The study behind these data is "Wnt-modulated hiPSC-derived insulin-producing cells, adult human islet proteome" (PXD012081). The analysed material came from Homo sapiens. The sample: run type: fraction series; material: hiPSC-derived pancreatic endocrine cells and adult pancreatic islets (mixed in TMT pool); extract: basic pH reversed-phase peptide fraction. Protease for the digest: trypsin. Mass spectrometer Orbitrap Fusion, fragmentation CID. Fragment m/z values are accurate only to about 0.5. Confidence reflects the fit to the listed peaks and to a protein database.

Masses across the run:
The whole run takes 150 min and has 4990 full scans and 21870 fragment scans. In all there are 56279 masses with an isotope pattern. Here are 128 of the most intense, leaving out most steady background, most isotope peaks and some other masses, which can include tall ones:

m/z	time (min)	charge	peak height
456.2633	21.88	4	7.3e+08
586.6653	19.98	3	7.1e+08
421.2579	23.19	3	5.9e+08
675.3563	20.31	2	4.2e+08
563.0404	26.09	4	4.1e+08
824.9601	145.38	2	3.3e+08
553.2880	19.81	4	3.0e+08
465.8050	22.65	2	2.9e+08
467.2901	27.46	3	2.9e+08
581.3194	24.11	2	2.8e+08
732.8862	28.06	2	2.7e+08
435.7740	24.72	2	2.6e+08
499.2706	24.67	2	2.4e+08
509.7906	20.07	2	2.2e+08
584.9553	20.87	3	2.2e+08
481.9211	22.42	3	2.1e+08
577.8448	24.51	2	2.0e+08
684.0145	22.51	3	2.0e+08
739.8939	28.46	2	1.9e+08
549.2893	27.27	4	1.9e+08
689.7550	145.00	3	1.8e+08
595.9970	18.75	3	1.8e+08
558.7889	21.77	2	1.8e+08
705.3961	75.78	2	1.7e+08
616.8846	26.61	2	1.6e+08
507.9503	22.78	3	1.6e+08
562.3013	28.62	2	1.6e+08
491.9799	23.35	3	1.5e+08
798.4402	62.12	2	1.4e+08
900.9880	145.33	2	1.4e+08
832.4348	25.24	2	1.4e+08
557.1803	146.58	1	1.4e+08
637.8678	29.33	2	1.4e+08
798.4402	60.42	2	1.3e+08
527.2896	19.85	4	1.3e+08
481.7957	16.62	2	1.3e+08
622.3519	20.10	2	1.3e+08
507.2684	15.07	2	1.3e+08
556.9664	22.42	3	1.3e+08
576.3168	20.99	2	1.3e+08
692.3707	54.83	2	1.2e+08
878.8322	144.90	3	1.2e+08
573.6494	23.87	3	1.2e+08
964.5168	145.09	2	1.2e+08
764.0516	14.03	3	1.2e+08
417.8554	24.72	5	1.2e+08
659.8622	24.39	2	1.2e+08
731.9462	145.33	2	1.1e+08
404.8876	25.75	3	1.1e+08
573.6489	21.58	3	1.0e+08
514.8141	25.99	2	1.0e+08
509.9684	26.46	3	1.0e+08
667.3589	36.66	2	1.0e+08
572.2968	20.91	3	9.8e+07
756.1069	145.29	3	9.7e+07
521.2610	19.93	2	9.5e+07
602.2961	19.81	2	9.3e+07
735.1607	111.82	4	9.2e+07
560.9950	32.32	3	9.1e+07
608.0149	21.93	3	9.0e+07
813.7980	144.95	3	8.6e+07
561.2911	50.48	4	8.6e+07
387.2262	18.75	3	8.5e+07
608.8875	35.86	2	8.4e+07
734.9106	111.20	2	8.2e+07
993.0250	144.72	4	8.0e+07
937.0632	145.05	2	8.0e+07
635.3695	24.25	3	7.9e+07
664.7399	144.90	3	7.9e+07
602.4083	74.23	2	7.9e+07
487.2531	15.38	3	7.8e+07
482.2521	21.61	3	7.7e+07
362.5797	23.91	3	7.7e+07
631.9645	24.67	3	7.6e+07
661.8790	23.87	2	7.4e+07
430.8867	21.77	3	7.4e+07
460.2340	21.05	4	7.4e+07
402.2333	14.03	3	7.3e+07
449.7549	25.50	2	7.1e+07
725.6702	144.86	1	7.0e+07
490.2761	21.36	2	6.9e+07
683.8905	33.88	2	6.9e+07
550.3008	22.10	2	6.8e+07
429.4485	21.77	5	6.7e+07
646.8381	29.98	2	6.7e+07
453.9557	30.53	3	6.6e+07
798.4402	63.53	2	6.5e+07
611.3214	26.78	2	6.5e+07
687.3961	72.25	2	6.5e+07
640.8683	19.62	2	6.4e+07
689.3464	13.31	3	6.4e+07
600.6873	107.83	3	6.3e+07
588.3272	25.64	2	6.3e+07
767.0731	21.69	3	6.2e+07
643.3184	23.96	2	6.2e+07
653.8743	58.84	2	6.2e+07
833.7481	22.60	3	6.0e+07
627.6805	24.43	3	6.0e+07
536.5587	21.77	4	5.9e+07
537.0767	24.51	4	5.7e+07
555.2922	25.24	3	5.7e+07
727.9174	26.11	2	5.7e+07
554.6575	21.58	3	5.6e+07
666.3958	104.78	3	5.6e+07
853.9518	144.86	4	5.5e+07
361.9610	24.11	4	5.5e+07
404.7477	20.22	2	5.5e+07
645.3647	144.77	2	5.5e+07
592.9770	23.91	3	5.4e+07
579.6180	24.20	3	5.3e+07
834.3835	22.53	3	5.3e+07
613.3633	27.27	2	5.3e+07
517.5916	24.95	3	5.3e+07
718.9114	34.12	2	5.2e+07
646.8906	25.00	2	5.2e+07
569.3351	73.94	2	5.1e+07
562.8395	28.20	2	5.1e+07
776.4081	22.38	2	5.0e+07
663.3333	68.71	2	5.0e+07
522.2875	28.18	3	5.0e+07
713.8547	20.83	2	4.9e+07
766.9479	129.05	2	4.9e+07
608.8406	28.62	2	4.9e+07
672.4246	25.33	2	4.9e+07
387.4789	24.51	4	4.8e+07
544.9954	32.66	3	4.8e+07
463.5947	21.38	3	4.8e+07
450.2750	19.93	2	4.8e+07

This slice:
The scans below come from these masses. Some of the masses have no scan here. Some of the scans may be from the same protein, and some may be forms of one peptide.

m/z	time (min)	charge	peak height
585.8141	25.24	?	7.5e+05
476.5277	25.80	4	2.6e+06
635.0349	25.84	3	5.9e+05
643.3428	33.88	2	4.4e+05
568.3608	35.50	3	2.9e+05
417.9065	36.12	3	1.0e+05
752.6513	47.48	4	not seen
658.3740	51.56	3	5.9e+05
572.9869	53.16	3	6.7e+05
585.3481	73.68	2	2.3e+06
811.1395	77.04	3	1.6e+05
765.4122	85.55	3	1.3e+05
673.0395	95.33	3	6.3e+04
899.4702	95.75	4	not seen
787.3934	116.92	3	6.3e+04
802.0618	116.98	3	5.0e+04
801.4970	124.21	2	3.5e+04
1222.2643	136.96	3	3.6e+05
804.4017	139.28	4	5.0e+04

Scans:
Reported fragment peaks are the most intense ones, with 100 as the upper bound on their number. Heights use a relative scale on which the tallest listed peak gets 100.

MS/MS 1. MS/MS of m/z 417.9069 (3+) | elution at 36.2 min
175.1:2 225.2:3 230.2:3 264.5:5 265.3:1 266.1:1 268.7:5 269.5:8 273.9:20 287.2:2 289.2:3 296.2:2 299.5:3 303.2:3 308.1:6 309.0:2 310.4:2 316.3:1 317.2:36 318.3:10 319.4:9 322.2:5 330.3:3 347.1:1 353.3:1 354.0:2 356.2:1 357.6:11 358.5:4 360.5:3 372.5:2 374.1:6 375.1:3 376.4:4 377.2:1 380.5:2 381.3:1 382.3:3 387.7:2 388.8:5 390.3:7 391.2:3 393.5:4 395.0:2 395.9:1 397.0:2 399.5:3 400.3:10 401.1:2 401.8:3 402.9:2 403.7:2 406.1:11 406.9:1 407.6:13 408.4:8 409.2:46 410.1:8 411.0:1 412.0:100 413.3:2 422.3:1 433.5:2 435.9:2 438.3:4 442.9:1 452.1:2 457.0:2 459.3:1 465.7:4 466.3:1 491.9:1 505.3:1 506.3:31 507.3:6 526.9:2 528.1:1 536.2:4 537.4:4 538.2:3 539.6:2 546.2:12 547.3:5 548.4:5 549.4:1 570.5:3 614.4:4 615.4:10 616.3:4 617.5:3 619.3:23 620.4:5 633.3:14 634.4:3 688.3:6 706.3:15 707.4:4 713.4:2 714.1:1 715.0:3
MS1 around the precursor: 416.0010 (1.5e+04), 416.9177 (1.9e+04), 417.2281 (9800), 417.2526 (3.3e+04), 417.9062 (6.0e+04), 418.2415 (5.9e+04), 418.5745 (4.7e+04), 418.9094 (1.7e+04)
What each peak is:
175.1  y1 +R
322.2  y2 +F
409.2  y3 +S
546.2  y4 +H
273.9  y4(2+)
633.3  y5 +S
317.2  y5(2+)
506.3  b2 +(tmt)-YL
619.3  b3 +I
706.3  b4 +S
412.0  precursor-H2O(3+)
410.1  y3 13C
507.3  b2 13C
547.3  y4 13C
620.4  b3 13C
634.4  y5 13C
707.4  b4 13C
Interpretation: (tmt)-YLISHSFR
How sure: confident, 99%
Source protein: NEDD4-binding protein 2 (N4BP2, Q86UW6)

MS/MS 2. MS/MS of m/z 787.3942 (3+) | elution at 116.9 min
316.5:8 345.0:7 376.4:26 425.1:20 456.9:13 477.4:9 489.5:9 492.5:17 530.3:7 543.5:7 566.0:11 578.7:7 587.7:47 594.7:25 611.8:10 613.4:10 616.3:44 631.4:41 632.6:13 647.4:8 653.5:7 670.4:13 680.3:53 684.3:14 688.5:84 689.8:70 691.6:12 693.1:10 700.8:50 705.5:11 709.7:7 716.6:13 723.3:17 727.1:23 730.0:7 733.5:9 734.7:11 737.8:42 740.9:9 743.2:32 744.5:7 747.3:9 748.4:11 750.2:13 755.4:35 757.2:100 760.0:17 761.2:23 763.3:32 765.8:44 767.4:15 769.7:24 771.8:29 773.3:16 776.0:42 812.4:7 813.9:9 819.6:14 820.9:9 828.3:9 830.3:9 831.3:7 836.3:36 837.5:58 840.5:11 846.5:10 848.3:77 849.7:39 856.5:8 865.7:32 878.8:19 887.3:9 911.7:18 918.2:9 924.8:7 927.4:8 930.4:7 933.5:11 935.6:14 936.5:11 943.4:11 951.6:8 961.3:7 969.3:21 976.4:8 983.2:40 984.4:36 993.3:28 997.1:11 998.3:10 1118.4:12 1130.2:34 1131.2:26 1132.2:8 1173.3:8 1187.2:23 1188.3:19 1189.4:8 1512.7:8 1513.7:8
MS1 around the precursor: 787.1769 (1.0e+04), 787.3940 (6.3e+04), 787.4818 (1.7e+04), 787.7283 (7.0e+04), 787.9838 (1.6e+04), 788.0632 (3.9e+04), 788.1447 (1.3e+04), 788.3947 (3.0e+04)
What each peak is:
477.4  y2 +TK(tmt)
631.4  y4 +PG
688.5  y5 +G
848.3  y6 +C(cam)
961.3  y7 +I
1173.3  y9 +PD
587.7  y9(2+)
616.3  y10(2+) +G
689.8  y11(2+) +F
763.3  y12(2+) +M(ox)
819.6  y13(2+) +I
723.3  b4
836.3  b5 +I
983.2  b6 +M(ox)
1130.2  b7 +F
594.7  b8(2+) +G
700.8  b10(2+) +PD
1512.7  b11 +I
757.2  b11(2+)
865.7  b13(2+) +C(cam)G
993.3  b16(2+) +PGT
830.3  y6-H2O
943.4  y7-H2O
856.5  b13-H2O(2+)
933.5  b15-H2O(2+)
632.6  y4 13C
1131.2  b7 13C
1513.7  b11 13C
Interpretation: (tmt)-SEYNIM(ox)FGPDIC(cam)GPGTK(tmt)
How sure: confident, 99%
Source protein: Calreticulin (CALR, P27797)

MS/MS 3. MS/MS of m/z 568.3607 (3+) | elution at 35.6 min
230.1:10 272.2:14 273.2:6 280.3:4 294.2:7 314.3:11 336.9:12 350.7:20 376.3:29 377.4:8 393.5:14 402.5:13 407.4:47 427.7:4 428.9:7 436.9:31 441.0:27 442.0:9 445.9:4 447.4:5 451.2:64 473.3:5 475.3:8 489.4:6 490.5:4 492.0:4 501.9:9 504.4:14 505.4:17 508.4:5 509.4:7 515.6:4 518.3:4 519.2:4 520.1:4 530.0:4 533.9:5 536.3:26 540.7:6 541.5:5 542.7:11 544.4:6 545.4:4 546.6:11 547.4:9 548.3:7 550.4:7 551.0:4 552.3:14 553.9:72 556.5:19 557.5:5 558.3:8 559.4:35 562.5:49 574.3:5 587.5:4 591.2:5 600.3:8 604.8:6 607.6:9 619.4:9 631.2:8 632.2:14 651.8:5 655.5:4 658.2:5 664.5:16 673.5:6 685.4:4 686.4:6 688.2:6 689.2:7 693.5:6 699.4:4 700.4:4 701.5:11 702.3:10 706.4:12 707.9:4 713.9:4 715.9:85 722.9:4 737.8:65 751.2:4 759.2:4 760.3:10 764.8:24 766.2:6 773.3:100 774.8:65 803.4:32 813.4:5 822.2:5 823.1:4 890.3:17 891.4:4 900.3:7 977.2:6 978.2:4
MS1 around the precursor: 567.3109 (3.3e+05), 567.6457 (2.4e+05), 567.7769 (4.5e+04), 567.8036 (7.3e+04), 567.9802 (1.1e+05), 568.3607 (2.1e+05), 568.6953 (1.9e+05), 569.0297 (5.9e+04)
What each peak is:
376.3  y1 +K(tmt)
505.4  y2 +E
619.4  y3 +N
706.4  y4 +S
803.4  y5 +P
402.5  y5(2+)
890.3  y6 +S
587.5  b1 +(tmt)-K(tmt)
407.4  b3(2+) +LL
451.2  b4(2+) +S
600.3  b7(2+) +PSN
664.5  b8(2+) +E
562.5  precursor-H2O(3+)
377.4  y1 13C
891.4  y6 13C
Interpretation: (tmt)-K(tmt)LLSPSNEK(tmt)
How sure: confident, 99%
Source protein: Ubiquitin carboxyl-terminal hydrolase 10 (USP10, Q14694)

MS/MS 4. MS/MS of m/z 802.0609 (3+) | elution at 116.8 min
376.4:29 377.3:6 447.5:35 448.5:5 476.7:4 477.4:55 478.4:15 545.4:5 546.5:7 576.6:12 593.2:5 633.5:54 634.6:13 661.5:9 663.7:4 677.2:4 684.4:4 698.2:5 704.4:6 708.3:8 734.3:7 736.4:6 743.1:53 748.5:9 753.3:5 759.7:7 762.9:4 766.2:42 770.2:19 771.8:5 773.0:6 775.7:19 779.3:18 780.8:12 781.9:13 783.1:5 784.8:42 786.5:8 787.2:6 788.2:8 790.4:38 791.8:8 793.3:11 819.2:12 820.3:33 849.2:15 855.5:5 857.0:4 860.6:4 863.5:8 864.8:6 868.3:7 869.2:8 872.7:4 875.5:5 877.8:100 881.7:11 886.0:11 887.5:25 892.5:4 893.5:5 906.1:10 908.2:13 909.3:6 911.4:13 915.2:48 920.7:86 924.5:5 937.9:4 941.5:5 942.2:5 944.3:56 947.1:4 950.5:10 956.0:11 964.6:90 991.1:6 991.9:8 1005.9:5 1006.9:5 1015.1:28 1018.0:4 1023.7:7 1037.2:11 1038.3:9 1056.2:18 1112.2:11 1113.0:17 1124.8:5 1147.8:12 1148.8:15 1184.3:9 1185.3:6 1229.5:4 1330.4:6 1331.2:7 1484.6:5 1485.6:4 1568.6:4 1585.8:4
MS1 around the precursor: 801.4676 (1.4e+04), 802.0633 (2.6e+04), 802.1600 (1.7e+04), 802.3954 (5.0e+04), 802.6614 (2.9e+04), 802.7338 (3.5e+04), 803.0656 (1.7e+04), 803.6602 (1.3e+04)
What each peak is:
376.4  y1 +K(tmt)
477.4  y2 +T
576.6  y3 +V
633.5  y4 +G
920.7  y6 +TW
684.4  y10(2+)
849.2  y13(2+) +AEE
545.4  b3 +(tmt)-DEA
708.3  b4 +Y
1484.6  b11
743.1  b11(2+)
1585.8  b12 +T
793.3  b12(2+)
915.2  b14(2+) +WG
964.6  b15(2+) +V
1015.1  b16(2+) +T
906.1  b14-H2O(2+)
377.3  y1 13C
478.4  y2 13C
634.6  y4 13C
1485.6  b11 13C
Interpretation: (tmt)-DEAYAEEFGNETWGVTK(tmt)
How sure: confident, 99%
Source protein: Calreticulin (CALR, P27797)

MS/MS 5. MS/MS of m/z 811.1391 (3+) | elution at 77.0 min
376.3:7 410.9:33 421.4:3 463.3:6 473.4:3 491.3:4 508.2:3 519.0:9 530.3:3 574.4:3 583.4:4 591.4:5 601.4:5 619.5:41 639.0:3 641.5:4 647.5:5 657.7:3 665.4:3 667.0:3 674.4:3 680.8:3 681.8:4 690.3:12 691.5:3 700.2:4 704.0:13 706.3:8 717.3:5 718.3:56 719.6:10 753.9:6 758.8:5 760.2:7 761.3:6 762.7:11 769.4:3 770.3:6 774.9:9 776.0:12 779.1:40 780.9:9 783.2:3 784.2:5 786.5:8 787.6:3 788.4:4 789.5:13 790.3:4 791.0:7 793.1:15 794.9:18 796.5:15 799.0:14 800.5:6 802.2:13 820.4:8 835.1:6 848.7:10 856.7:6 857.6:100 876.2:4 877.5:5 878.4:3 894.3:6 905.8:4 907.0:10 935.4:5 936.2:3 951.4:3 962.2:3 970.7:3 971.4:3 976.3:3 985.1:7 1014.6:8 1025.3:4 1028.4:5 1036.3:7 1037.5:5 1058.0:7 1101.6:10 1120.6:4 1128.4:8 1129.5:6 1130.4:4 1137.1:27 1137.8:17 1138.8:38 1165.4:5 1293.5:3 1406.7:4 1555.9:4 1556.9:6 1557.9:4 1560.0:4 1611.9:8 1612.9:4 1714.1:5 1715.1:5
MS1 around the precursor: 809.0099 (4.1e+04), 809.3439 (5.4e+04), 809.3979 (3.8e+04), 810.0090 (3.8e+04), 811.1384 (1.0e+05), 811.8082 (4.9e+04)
What each peak is:
820.4  y3 +K(tmt)SK(tmt)
410.9  y3(2+)
519.0  y5(2+) +TD
704.0  y8(2+) +LQE
1714.1  y11 +PPI
857.6  y11(2+)
907.0  y12(2+) +V
971.4  y13(2+) +Q
491.3  b3 +(tmt)-SSS
619.5  b4 +Q
718.3  b5 +V
1138.8  b9
1611.9  b13
985.1  b14(2+) +K(tmt)
848.7  y11-H2O(2+)
473.4  b3-H2O
601.4  b4-H2O
1612.9  b13 13C
1715.1  y11 13C
Interpretation: (tmt)-SSSQVPPILQETDK(tmt)SK(tmt)
How sure: confident, 99%
Source protein: Protein LYRIC (MTDH, Q86UE4)

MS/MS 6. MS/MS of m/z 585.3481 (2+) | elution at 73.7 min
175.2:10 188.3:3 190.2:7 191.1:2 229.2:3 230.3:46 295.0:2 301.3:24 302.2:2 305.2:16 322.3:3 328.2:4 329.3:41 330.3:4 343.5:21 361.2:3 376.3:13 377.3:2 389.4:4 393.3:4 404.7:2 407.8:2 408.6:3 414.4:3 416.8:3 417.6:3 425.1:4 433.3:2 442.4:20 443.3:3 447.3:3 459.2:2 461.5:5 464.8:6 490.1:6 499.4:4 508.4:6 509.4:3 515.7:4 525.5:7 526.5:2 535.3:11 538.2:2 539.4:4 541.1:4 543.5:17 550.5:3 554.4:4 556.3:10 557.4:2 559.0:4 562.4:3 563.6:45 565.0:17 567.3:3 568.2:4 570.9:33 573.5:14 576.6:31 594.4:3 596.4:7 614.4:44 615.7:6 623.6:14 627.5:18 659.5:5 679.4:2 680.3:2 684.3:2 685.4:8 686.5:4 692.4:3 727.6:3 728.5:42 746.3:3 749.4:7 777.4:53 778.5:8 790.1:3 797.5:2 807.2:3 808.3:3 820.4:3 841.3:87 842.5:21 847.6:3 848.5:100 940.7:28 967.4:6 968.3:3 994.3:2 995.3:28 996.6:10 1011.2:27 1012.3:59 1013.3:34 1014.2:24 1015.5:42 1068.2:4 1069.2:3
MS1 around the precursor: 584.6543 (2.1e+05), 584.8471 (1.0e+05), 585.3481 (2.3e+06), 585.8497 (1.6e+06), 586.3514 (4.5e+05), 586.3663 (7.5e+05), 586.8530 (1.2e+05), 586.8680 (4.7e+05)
What each peak is:
175.2  y1 +R
322.3  y2 +F
393.3  y3 +A
556.3  y4 +Y
627.5  y5 +A
728.5  y6 +T
841.3  y7 +L
329.3  b1 +(tmt)-V
442.4  b2 +L
543.5  b3 +T
614.4  b4 +A
777.4  b5 +Y
848.5  b6 +A
305.2  y2-NH3
376.3  y3-NH3
525.5  b3-H2O
596.4  b4-H2O
301.3  a1
414.4  a2
576.6  precursor-H2O(2+)
377.3  y3-NH3 13C
443.3  b2 13C
526.5  b3-H2O 13C
557.4  y4 13C
778.5  b5 13C
842.5  y7 13C
Interpretation: (tmt)-VLTAYAFR
How sure: confident, 99%
Source protein: TBC1 domain family member 9B (TBC1D9B, Q66K14) (or a close relative)

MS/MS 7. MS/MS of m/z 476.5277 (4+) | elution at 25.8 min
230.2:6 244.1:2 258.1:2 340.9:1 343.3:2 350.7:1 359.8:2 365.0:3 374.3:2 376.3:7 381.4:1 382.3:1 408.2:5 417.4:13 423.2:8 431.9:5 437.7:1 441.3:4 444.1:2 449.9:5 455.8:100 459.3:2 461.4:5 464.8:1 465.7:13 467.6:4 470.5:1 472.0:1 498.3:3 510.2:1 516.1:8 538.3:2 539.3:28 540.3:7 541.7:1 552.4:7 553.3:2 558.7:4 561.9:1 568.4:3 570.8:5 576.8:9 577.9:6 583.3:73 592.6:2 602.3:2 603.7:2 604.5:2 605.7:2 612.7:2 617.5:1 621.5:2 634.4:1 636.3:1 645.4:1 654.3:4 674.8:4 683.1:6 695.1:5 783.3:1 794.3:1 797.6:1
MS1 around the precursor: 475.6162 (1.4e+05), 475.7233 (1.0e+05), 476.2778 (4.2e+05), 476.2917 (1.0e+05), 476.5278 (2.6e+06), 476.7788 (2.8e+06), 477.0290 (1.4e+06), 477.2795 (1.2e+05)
What each peak is:
376.3  y1 +K(tmt)
539.3  y2 +Y
654.3  y3 +D
570.8  y5(2+) +K(tmt)E
695.1  y7(2+) +FT
417.4  b6(3+)
683.1  b7(2+) +D
455.8  b7(3+)
498.3  b2-NH3
540.3  y2 13C
Interpretation: (tmt)-REFTK(tmt)EDYK(tmt)
How sure: confident, 99%
Source protein: UBX domain-containing protein 4 (UBXN4, Q92575)

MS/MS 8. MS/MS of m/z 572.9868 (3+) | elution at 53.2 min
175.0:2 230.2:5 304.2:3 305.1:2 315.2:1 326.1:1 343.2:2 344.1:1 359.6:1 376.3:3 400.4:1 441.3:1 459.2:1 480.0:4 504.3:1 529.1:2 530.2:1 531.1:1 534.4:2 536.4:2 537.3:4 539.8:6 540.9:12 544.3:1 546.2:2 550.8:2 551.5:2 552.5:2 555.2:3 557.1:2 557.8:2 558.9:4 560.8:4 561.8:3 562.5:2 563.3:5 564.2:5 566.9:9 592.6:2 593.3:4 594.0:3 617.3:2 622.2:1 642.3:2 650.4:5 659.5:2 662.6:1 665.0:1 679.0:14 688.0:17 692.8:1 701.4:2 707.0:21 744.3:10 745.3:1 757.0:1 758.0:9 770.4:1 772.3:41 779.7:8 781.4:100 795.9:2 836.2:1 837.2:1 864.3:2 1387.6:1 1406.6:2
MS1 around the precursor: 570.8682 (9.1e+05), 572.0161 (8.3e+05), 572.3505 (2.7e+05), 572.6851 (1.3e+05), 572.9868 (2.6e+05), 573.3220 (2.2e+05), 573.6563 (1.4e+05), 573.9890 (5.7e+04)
What each peak is:
175.0  y1 +R
304.2  y2 +E
659.5  y8(2+)
688.0  y9(2+) +G
563.3  b3 +(tmt)-IGY
650.4  b4 +S
707.0  b8(2+)
772.3  b9(2+) +E
701.4  y4-NH3
679.0  b7(2+) or y9-H2O(2+)
566.9  precursor-H2O(3+)
Interpretation: (tmt)-IGYSWYK(tmt)GER
How sure: confident, 99%
Source protein: Cell adhesion molecule CEACAM6 (CEACAM6, P40199)

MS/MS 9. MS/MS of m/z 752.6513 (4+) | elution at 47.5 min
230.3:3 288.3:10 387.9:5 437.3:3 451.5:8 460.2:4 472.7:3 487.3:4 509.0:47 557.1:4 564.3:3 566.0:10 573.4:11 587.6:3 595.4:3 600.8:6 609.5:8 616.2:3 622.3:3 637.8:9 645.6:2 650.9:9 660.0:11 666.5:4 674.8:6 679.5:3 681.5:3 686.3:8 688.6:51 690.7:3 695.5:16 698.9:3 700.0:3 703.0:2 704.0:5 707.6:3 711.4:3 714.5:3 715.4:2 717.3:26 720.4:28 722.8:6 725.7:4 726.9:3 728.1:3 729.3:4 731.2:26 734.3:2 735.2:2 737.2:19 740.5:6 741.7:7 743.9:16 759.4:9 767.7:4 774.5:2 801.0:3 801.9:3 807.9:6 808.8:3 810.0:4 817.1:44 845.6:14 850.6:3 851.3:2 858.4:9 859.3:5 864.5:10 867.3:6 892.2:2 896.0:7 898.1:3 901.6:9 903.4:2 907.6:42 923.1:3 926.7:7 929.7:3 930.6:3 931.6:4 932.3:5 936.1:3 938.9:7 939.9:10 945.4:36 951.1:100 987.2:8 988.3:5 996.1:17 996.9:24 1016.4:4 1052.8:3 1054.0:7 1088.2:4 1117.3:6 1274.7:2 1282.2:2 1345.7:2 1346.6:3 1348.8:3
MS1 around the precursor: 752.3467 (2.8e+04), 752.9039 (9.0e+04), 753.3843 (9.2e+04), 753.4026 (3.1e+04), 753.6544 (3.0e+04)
What each peak is:
288.3  y2 +IR
774.5  y4 +K(tmt)E
573.4  y7(2+) +ELE
1274.7  y8 +E
637.8  y8(2+)
688.6  y9(2+) +T
810.0  y11(2+) +QD
845.6  y12(2+) +A
896.0  y13(2+) +T
939.9  y14(2+) +S
1054.0  y16(2+) +DN
901.6  b4
451.5  b4(2+)
566.0  b6(2+) +DN
660.0  b8(2+) +ST
695.5  b9(2+) +A
759.4  b10(2+) +Q
817.1  b11(2+) +D
864.5  b17(3+)
907.6  b18(3+) +E
945.4  b19(3+) +I
737.2  y10-H2O(2+)
509.0  b5(2+) or y6(2+)
996.9  y15(2+) or b14(2+)
Interpretation: (tmt)-K(tmt)QGEDNSTAQDTEELEK(tmt)EIR
How sure: confident, 99%
Source protein: Protein LYRIC (MTDH, Q86UE4)

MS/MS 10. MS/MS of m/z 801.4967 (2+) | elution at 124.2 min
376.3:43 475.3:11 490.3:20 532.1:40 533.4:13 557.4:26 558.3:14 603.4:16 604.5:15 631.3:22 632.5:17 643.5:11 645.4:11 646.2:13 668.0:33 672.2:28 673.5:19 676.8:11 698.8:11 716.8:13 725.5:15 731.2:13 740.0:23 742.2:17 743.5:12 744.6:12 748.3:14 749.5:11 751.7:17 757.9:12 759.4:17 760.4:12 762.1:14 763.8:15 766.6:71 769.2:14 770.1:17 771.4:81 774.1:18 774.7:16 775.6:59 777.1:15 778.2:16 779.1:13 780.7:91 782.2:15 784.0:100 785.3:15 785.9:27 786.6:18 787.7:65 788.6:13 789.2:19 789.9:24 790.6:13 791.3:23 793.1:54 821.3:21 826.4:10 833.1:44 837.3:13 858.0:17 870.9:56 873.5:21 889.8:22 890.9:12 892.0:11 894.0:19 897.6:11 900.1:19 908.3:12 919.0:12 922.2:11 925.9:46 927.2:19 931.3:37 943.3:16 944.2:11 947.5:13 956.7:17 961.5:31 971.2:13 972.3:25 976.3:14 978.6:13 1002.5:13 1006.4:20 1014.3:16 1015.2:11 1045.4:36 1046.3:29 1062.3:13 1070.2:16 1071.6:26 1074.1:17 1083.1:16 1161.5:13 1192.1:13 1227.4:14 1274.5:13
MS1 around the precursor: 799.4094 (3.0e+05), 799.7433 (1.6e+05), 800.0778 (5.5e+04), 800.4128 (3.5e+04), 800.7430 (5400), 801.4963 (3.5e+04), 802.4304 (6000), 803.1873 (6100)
What each peak is:
376.3  y1 +K(tmt)
475.3  y2 +V
532.1  y3 +G
631.3  y4 +V
1045.4  y8
557.4  b3 +(tmt)-VID
672.2  b4 +D
759.4  b5 +S
1046.3  y8 13C
Interpretation: (tmt)-VIDDSLVVGVK(tmt)
How sure: probable, 90%
Source protein: Fanconi anemia group B protein (FANCB, Q8NB91)

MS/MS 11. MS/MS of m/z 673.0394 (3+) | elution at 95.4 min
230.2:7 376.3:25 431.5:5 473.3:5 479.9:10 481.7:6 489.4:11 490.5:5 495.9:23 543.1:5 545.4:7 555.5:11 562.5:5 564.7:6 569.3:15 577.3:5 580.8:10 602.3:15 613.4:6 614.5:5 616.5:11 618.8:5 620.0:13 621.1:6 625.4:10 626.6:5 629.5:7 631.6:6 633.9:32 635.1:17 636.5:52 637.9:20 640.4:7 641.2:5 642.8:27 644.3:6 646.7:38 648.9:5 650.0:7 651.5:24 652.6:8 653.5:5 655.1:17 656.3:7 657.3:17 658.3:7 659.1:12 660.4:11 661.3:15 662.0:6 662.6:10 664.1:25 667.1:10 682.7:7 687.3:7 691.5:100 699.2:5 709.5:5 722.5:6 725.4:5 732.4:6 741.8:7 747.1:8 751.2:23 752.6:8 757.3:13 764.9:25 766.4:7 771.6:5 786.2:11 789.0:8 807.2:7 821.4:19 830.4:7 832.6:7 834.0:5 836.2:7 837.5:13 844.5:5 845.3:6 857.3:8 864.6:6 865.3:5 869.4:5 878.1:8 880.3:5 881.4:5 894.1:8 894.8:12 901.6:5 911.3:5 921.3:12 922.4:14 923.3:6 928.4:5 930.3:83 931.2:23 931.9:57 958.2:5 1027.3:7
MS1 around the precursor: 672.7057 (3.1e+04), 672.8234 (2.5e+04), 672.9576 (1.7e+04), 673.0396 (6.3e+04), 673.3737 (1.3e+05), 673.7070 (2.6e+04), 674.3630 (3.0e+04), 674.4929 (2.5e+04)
What each peak is:
376.3  y1 +K(tmt)
489.4  y2 +L
636.5  y3 +F
837.5  y9(2+)
495.9  b4(2+)
569.3  b5(2+) +F
633.9  b6(2+) +E
691.5  b7(2+) +D
764.9  b8(2+) +F
821.4  b9(2+) +L
667.1  precursor-H2O(3+)
Interpretation: (tmt)-NC(cam)K(tmt)EFEDFLK(tmt)
How sure: confident, 99%
Source protein: Proline-serine-threonine phosphatase-interacting protein 2 (PSTPIP2, Q9H939)

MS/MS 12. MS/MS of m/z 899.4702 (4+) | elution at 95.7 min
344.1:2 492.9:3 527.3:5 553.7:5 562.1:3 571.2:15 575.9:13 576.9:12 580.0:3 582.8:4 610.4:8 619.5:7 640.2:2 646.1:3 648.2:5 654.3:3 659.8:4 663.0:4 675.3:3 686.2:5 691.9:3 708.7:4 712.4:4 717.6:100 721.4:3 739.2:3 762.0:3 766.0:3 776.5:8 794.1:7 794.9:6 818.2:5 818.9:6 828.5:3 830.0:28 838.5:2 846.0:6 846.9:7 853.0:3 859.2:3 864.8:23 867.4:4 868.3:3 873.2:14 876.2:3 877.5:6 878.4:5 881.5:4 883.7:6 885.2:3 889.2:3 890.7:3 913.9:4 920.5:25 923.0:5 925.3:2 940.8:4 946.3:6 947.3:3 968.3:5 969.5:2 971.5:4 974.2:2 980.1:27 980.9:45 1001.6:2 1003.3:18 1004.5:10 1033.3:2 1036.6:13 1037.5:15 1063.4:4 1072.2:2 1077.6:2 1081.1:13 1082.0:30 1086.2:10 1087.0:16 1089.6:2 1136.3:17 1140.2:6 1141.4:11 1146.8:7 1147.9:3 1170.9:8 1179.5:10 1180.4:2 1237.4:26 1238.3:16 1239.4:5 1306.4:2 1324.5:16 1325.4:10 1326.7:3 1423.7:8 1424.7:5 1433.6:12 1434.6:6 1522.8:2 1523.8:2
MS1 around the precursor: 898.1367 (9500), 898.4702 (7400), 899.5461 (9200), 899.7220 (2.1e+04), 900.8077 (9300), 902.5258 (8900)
What each peak is:
575.9  y5
889.2  y8 +LTV
946.3  y9 +G
1003.3  y10 +G
1237.4  y12 +PH
1324.5  y13 +S
1423.7  y14 +V
925.3  y18(2+)
1004.5  y20(2+) +AS
1082.0  y22(2+) +PG
686.2  b2 +(tmt)-VK(tmt)
1433.6  b9
717.6  b9(2+)
830.0  b12(2+) +PGA
873.2  b13(2+) +S
980.9  b15(2+) +VD
1087.0  b17(2+) +IV
1136.3  b18(2+) +V
1179.5  b19(2+) +S
1141.4  b7-NH3
947.3  y9 13C
1238.3  y12 13C
1325.4  y13 13C
1424.7  y14 13C
1434.6  b9 13C
Interpretation: (tmt)-VK(tmt)PSNSSC(cam)DPGASVDIVVSPHGGLTVSAQDR
How sure: confident, 99%
Source protein: Motile sperm domain-containing protein 2 (MOSPD2, Q8NHP6)

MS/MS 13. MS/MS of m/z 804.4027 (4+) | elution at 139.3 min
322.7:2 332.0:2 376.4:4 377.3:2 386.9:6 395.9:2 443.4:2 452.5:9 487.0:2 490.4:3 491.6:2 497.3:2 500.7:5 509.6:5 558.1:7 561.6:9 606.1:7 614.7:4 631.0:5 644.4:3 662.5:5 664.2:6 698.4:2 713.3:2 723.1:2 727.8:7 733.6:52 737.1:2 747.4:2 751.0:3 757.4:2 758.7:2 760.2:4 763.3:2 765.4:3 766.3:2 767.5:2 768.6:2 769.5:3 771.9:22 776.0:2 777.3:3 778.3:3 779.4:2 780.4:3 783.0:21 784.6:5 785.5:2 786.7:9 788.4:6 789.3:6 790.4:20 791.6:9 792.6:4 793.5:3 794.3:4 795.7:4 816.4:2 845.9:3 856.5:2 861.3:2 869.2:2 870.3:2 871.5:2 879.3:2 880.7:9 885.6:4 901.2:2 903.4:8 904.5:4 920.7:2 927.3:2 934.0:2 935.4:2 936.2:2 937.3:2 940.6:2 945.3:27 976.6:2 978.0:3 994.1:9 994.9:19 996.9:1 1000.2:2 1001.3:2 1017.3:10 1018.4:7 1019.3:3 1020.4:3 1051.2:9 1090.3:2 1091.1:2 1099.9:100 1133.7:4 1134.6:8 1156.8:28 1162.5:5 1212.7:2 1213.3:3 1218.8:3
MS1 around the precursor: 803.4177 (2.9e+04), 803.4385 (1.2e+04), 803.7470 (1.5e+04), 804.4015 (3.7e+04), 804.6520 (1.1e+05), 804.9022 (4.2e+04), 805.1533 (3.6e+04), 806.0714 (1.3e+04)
What each peak is:
880.7  y14(2+)
945.3  y15(2+) +E
994.9  y16(2+) +V
1051.2  y17(2+) +L
1099.9  y18(2+) +P
733.6  y18(3+)
1156.8  y19(2+) +N
490.4  b2 +(tmt)-M(ox)L
662.5  b4 +AT
790.4  b5 +Q
903.4  b6 +L
452.5  b6(2+)
1017.3  b7 +N
904.5  b6 13C
1018.4  b7 13C
Interpretation: (tmt)-M(ox)LATQLNPLVEEEQLSSNC(cam)VC(cam)QIHR
How sure: confident, 99%
Source protein: Replication protein A 70 kDa DNA-binding subunit (RPA1, P27694)

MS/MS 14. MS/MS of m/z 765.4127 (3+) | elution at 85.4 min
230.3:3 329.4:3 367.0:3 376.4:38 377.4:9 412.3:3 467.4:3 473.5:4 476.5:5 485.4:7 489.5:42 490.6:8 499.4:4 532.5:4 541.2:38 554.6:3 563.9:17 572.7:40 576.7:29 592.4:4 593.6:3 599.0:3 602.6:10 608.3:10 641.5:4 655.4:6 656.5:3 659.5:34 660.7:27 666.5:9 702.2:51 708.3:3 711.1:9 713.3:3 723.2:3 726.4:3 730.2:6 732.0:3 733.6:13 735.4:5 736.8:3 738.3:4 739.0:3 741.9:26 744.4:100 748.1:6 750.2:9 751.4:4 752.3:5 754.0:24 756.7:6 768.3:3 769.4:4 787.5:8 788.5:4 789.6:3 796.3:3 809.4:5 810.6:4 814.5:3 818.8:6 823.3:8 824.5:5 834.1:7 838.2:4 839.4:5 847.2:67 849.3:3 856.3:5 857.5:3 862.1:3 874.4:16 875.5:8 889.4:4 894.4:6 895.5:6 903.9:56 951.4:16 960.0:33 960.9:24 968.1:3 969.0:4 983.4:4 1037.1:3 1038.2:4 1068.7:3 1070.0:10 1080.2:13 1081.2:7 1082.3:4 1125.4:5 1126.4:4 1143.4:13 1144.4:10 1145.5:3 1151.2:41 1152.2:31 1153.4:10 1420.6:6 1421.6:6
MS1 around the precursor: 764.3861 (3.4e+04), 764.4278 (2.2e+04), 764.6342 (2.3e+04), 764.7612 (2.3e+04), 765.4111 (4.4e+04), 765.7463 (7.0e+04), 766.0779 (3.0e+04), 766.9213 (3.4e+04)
What each peak is:
376.4  y1 +K(tmt)
489.5  y2 +L
602.6  y3 +L
659.5  y4 +G
787.5  y5 +Q
874.4  y6 +S
572.7  y9(2+) +PTA
608.3  y10(2+) +A
969.0  y16(2+)
592.4  b3 +(tmt)-QSF
752.3  b4 +C(cam)
823.3  b5 +A
951.4  b6 +Q
576.7  b8(2+) +EA
1420.6  b11 +PTA
711.1  b11(2+)
847.2  b14(2+) +SQG
903.9  b15(2+) +L
960.0  b16(2+) +L
735.4  b4-NH3
666.5  b10-H2O(2+)
702.2  b11-H2O(2+)
377.4  y1 13C
490.6  y2 13C
788.5  y5 13C
875.5  y6 13C
1421.6  b11 13C
Interpretation: (tmt)-QSFC(cam)AQEAPTASQGLLK(tmt)
How sure: confident, 99%
Source protein: TBC1 domain family member 9B (TBC1D9B, Q66K14)

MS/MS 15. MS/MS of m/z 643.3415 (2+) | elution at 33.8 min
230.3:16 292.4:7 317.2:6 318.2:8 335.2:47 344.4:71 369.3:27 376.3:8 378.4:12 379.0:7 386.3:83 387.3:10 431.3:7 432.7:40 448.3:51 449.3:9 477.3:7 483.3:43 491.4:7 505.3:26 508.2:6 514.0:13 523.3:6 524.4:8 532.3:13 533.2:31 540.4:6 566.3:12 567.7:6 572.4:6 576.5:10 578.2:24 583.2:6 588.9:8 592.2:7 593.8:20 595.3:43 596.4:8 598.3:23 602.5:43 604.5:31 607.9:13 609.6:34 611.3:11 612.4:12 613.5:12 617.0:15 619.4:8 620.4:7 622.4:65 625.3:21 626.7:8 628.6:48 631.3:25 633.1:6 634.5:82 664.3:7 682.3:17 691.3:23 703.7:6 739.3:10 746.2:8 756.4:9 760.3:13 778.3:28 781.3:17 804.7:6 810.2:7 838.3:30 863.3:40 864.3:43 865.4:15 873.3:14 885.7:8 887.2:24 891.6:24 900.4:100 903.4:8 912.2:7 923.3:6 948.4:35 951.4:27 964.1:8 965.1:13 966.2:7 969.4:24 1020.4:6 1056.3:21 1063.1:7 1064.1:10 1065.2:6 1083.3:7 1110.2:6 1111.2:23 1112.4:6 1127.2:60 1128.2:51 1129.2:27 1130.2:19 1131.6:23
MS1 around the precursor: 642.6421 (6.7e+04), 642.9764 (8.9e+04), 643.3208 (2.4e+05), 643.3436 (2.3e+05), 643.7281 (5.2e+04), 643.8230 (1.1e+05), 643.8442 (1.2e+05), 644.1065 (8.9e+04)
What each peak is:
508.2  y4
595.3  y5 +S
682.3  y6 +S
781.3  y7 +V
969.4  y9 +GM
317.2  b1 +(tmt)-S
505.3  b3 +GM
604.5  b4 +V
691.3  b5 +S
778.3  b6 +S
948.4  b8 +IG
664.3  y6-H2O
951.4  y9-H2O
760.3  b6-H2O
477.3  a3
634.5  precursor-H2O(2+)
596.4  y5 13C
Interpretation: (tmt)-SGMVSSIGYR
How sure: confident, 99%
Source protein: Arylsulfatase L (ARSL, P51690)

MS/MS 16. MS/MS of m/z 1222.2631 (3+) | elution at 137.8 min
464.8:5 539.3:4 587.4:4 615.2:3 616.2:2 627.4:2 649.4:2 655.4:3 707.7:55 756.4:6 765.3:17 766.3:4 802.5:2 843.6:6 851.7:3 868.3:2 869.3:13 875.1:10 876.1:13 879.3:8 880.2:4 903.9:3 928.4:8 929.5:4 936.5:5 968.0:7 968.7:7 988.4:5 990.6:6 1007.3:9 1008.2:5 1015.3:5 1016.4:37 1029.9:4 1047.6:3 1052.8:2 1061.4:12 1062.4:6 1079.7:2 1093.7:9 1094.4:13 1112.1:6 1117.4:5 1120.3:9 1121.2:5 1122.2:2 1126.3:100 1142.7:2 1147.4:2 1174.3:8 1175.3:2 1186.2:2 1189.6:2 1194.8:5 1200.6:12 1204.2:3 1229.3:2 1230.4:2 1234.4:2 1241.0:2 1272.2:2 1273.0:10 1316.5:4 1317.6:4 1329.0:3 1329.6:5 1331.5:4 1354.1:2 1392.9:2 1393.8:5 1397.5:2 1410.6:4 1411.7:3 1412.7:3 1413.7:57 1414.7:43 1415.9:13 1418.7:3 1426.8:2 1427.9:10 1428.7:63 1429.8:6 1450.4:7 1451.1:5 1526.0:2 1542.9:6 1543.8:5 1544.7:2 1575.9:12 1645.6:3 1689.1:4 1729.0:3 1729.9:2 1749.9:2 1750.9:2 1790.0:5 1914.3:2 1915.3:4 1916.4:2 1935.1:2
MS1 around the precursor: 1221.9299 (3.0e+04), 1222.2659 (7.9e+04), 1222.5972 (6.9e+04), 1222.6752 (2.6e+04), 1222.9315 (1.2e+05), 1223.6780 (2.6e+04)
What each peak is:
539.3  y2 +YK(tmt)
765.3  y4 +PE
879.3  y5 +N
1007.3  y6 +Q
1120.3  y7 +I
1316.5  y9 +PV
1413.7  y10 +P
707.7  y10(2+)
1542.9  y11 +E
1015.3  y15(2+)
587.4  b1 +(tmt)-K(tmt)
928.4  b4 +PED
464.8  b4(2+)
1229.3  b6 +WD
615.2  b6(2+)
875.1  b10(2+)
903.9  b11(2+) +G
1061.4  b13(2+) +EW
1126.3  b14(2+) +E
1174.3  b15(2+) +P
1273.0  b17(2+) +PV
1329.0  b18(2+) +I
766.3  y4 13C
880.2  y5 13C
1008.2  y6 13C
1121.2  y7 13C
1230.4  b6 13C
1317.6  y9 13C
1414.7  y10 13C
1543.8  y11 13C
Interpretation: (tmt)-K(tmt)PEDWDEEM(ox)DGEWEPPVIQNPEYK(tmt) isolated at M+1
How sure: likely, 65%
Not ruled out: (tmt)-K(tmt)PEDWDEEM(ox)DGEWEPPVIQ(deam)NPEYK(tmt), unlikely, 10%; (tmt)-K(tmt)PEDWDEEM(ox)DGEWEPPVIQN(deam)PEYK(tmt), unlikely, 5%
Source protein: Calreticulin (CALR, P27797), if the peptide is right

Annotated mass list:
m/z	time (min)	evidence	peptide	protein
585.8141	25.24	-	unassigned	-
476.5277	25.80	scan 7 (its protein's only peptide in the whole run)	(tmt)-REFTK(tmt)EDYK(tmt)	UBXN4 (rests on one peptide)
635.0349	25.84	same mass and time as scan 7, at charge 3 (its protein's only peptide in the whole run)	(tmt)-REFTK(tmt)EDYK(tmt)	UBXN4 (rests on one peptide)
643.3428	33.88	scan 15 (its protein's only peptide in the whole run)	(tmt)-SGMVSSIGYR	ARSL (rests on one peptide)
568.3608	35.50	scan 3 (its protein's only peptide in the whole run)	(tmt)-K(tmt)LLSPSNEK(tmt)	USP10 (rests on one peptide)
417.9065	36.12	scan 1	(tmt)-YLISHSFR	N4BP2
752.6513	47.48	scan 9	(tmt)-K(tmt)QGEDNSTAQDTEELEK(tmt)EIR	MTDH
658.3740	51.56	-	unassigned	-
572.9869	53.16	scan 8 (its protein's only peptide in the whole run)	(tmt)-IGYSWYK(tmt)GER	CEACAM6 (rests on one peptide)
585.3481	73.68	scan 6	(tmt)-VLTAYAFR	TBC1D9B (or a close relative)
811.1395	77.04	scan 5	(tmt)-SSSQVPPILQETDK(tmt)SK(tmt)	MTDH
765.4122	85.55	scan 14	(tmt)-QSFC(cam)AQEAPTASQGLLK(tmt)	TBC1D9B
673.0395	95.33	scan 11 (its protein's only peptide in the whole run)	(tmt)-NC(cam)K(tmt)EFEDFLK(tmt)	PSTPIP2 (rests on one peptide)
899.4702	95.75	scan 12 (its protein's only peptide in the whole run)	(tmt)-VK(tmt)PSNSSC(cam)DPGASVDIVVSPHGGLTVSAQDR	MOSPD2 (rests on one peptide)
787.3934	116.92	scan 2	(tmt)-SEYNIM(ox)FGPDIC(cam)GPGTK(tmt)	CALR
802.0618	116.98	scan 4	(tmt)-DEAYAEEFGNETWGVTK(tmt)	CALR
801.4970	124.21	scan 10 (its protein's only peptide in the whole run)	(tmt)-VIDDSLVVGVK(tmt)	FANCB (rests on one peptide)
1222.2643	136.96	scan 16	(tmt)-K(tmt)PEDWDEEM(ox)DGEWEPPVIQNPEYK(tmt) isolated at M+1 (uncertain)	CALR, if the peptide is right
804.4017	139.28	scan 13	(tmt)-M(ox)LATQLNPLVEEEQLSSNC(cam)VC(cam)QIHR	RPA1

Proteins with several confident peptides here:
- Scans 2 and 4: 2 peptides of Calreticulin (CALR, P27797). These scans cover residues 126-142 and 335-351 of its 417 residues. Scan 16 may belong here too.
- Scans 5 and 9: 2 peptides of Protein LYRIC (MTDH, Q86UE4). These scans cover residues 451-470 and 532-547 of its 582 residues.
- Scans 6 and 14: 2 peptides of TBC1 domain family member 9B (TBC1D9B, Q66K14). These scans cover residues 441-457 and 579-586 of its 1250 residues. 1 of the peptides could also come from a close relative.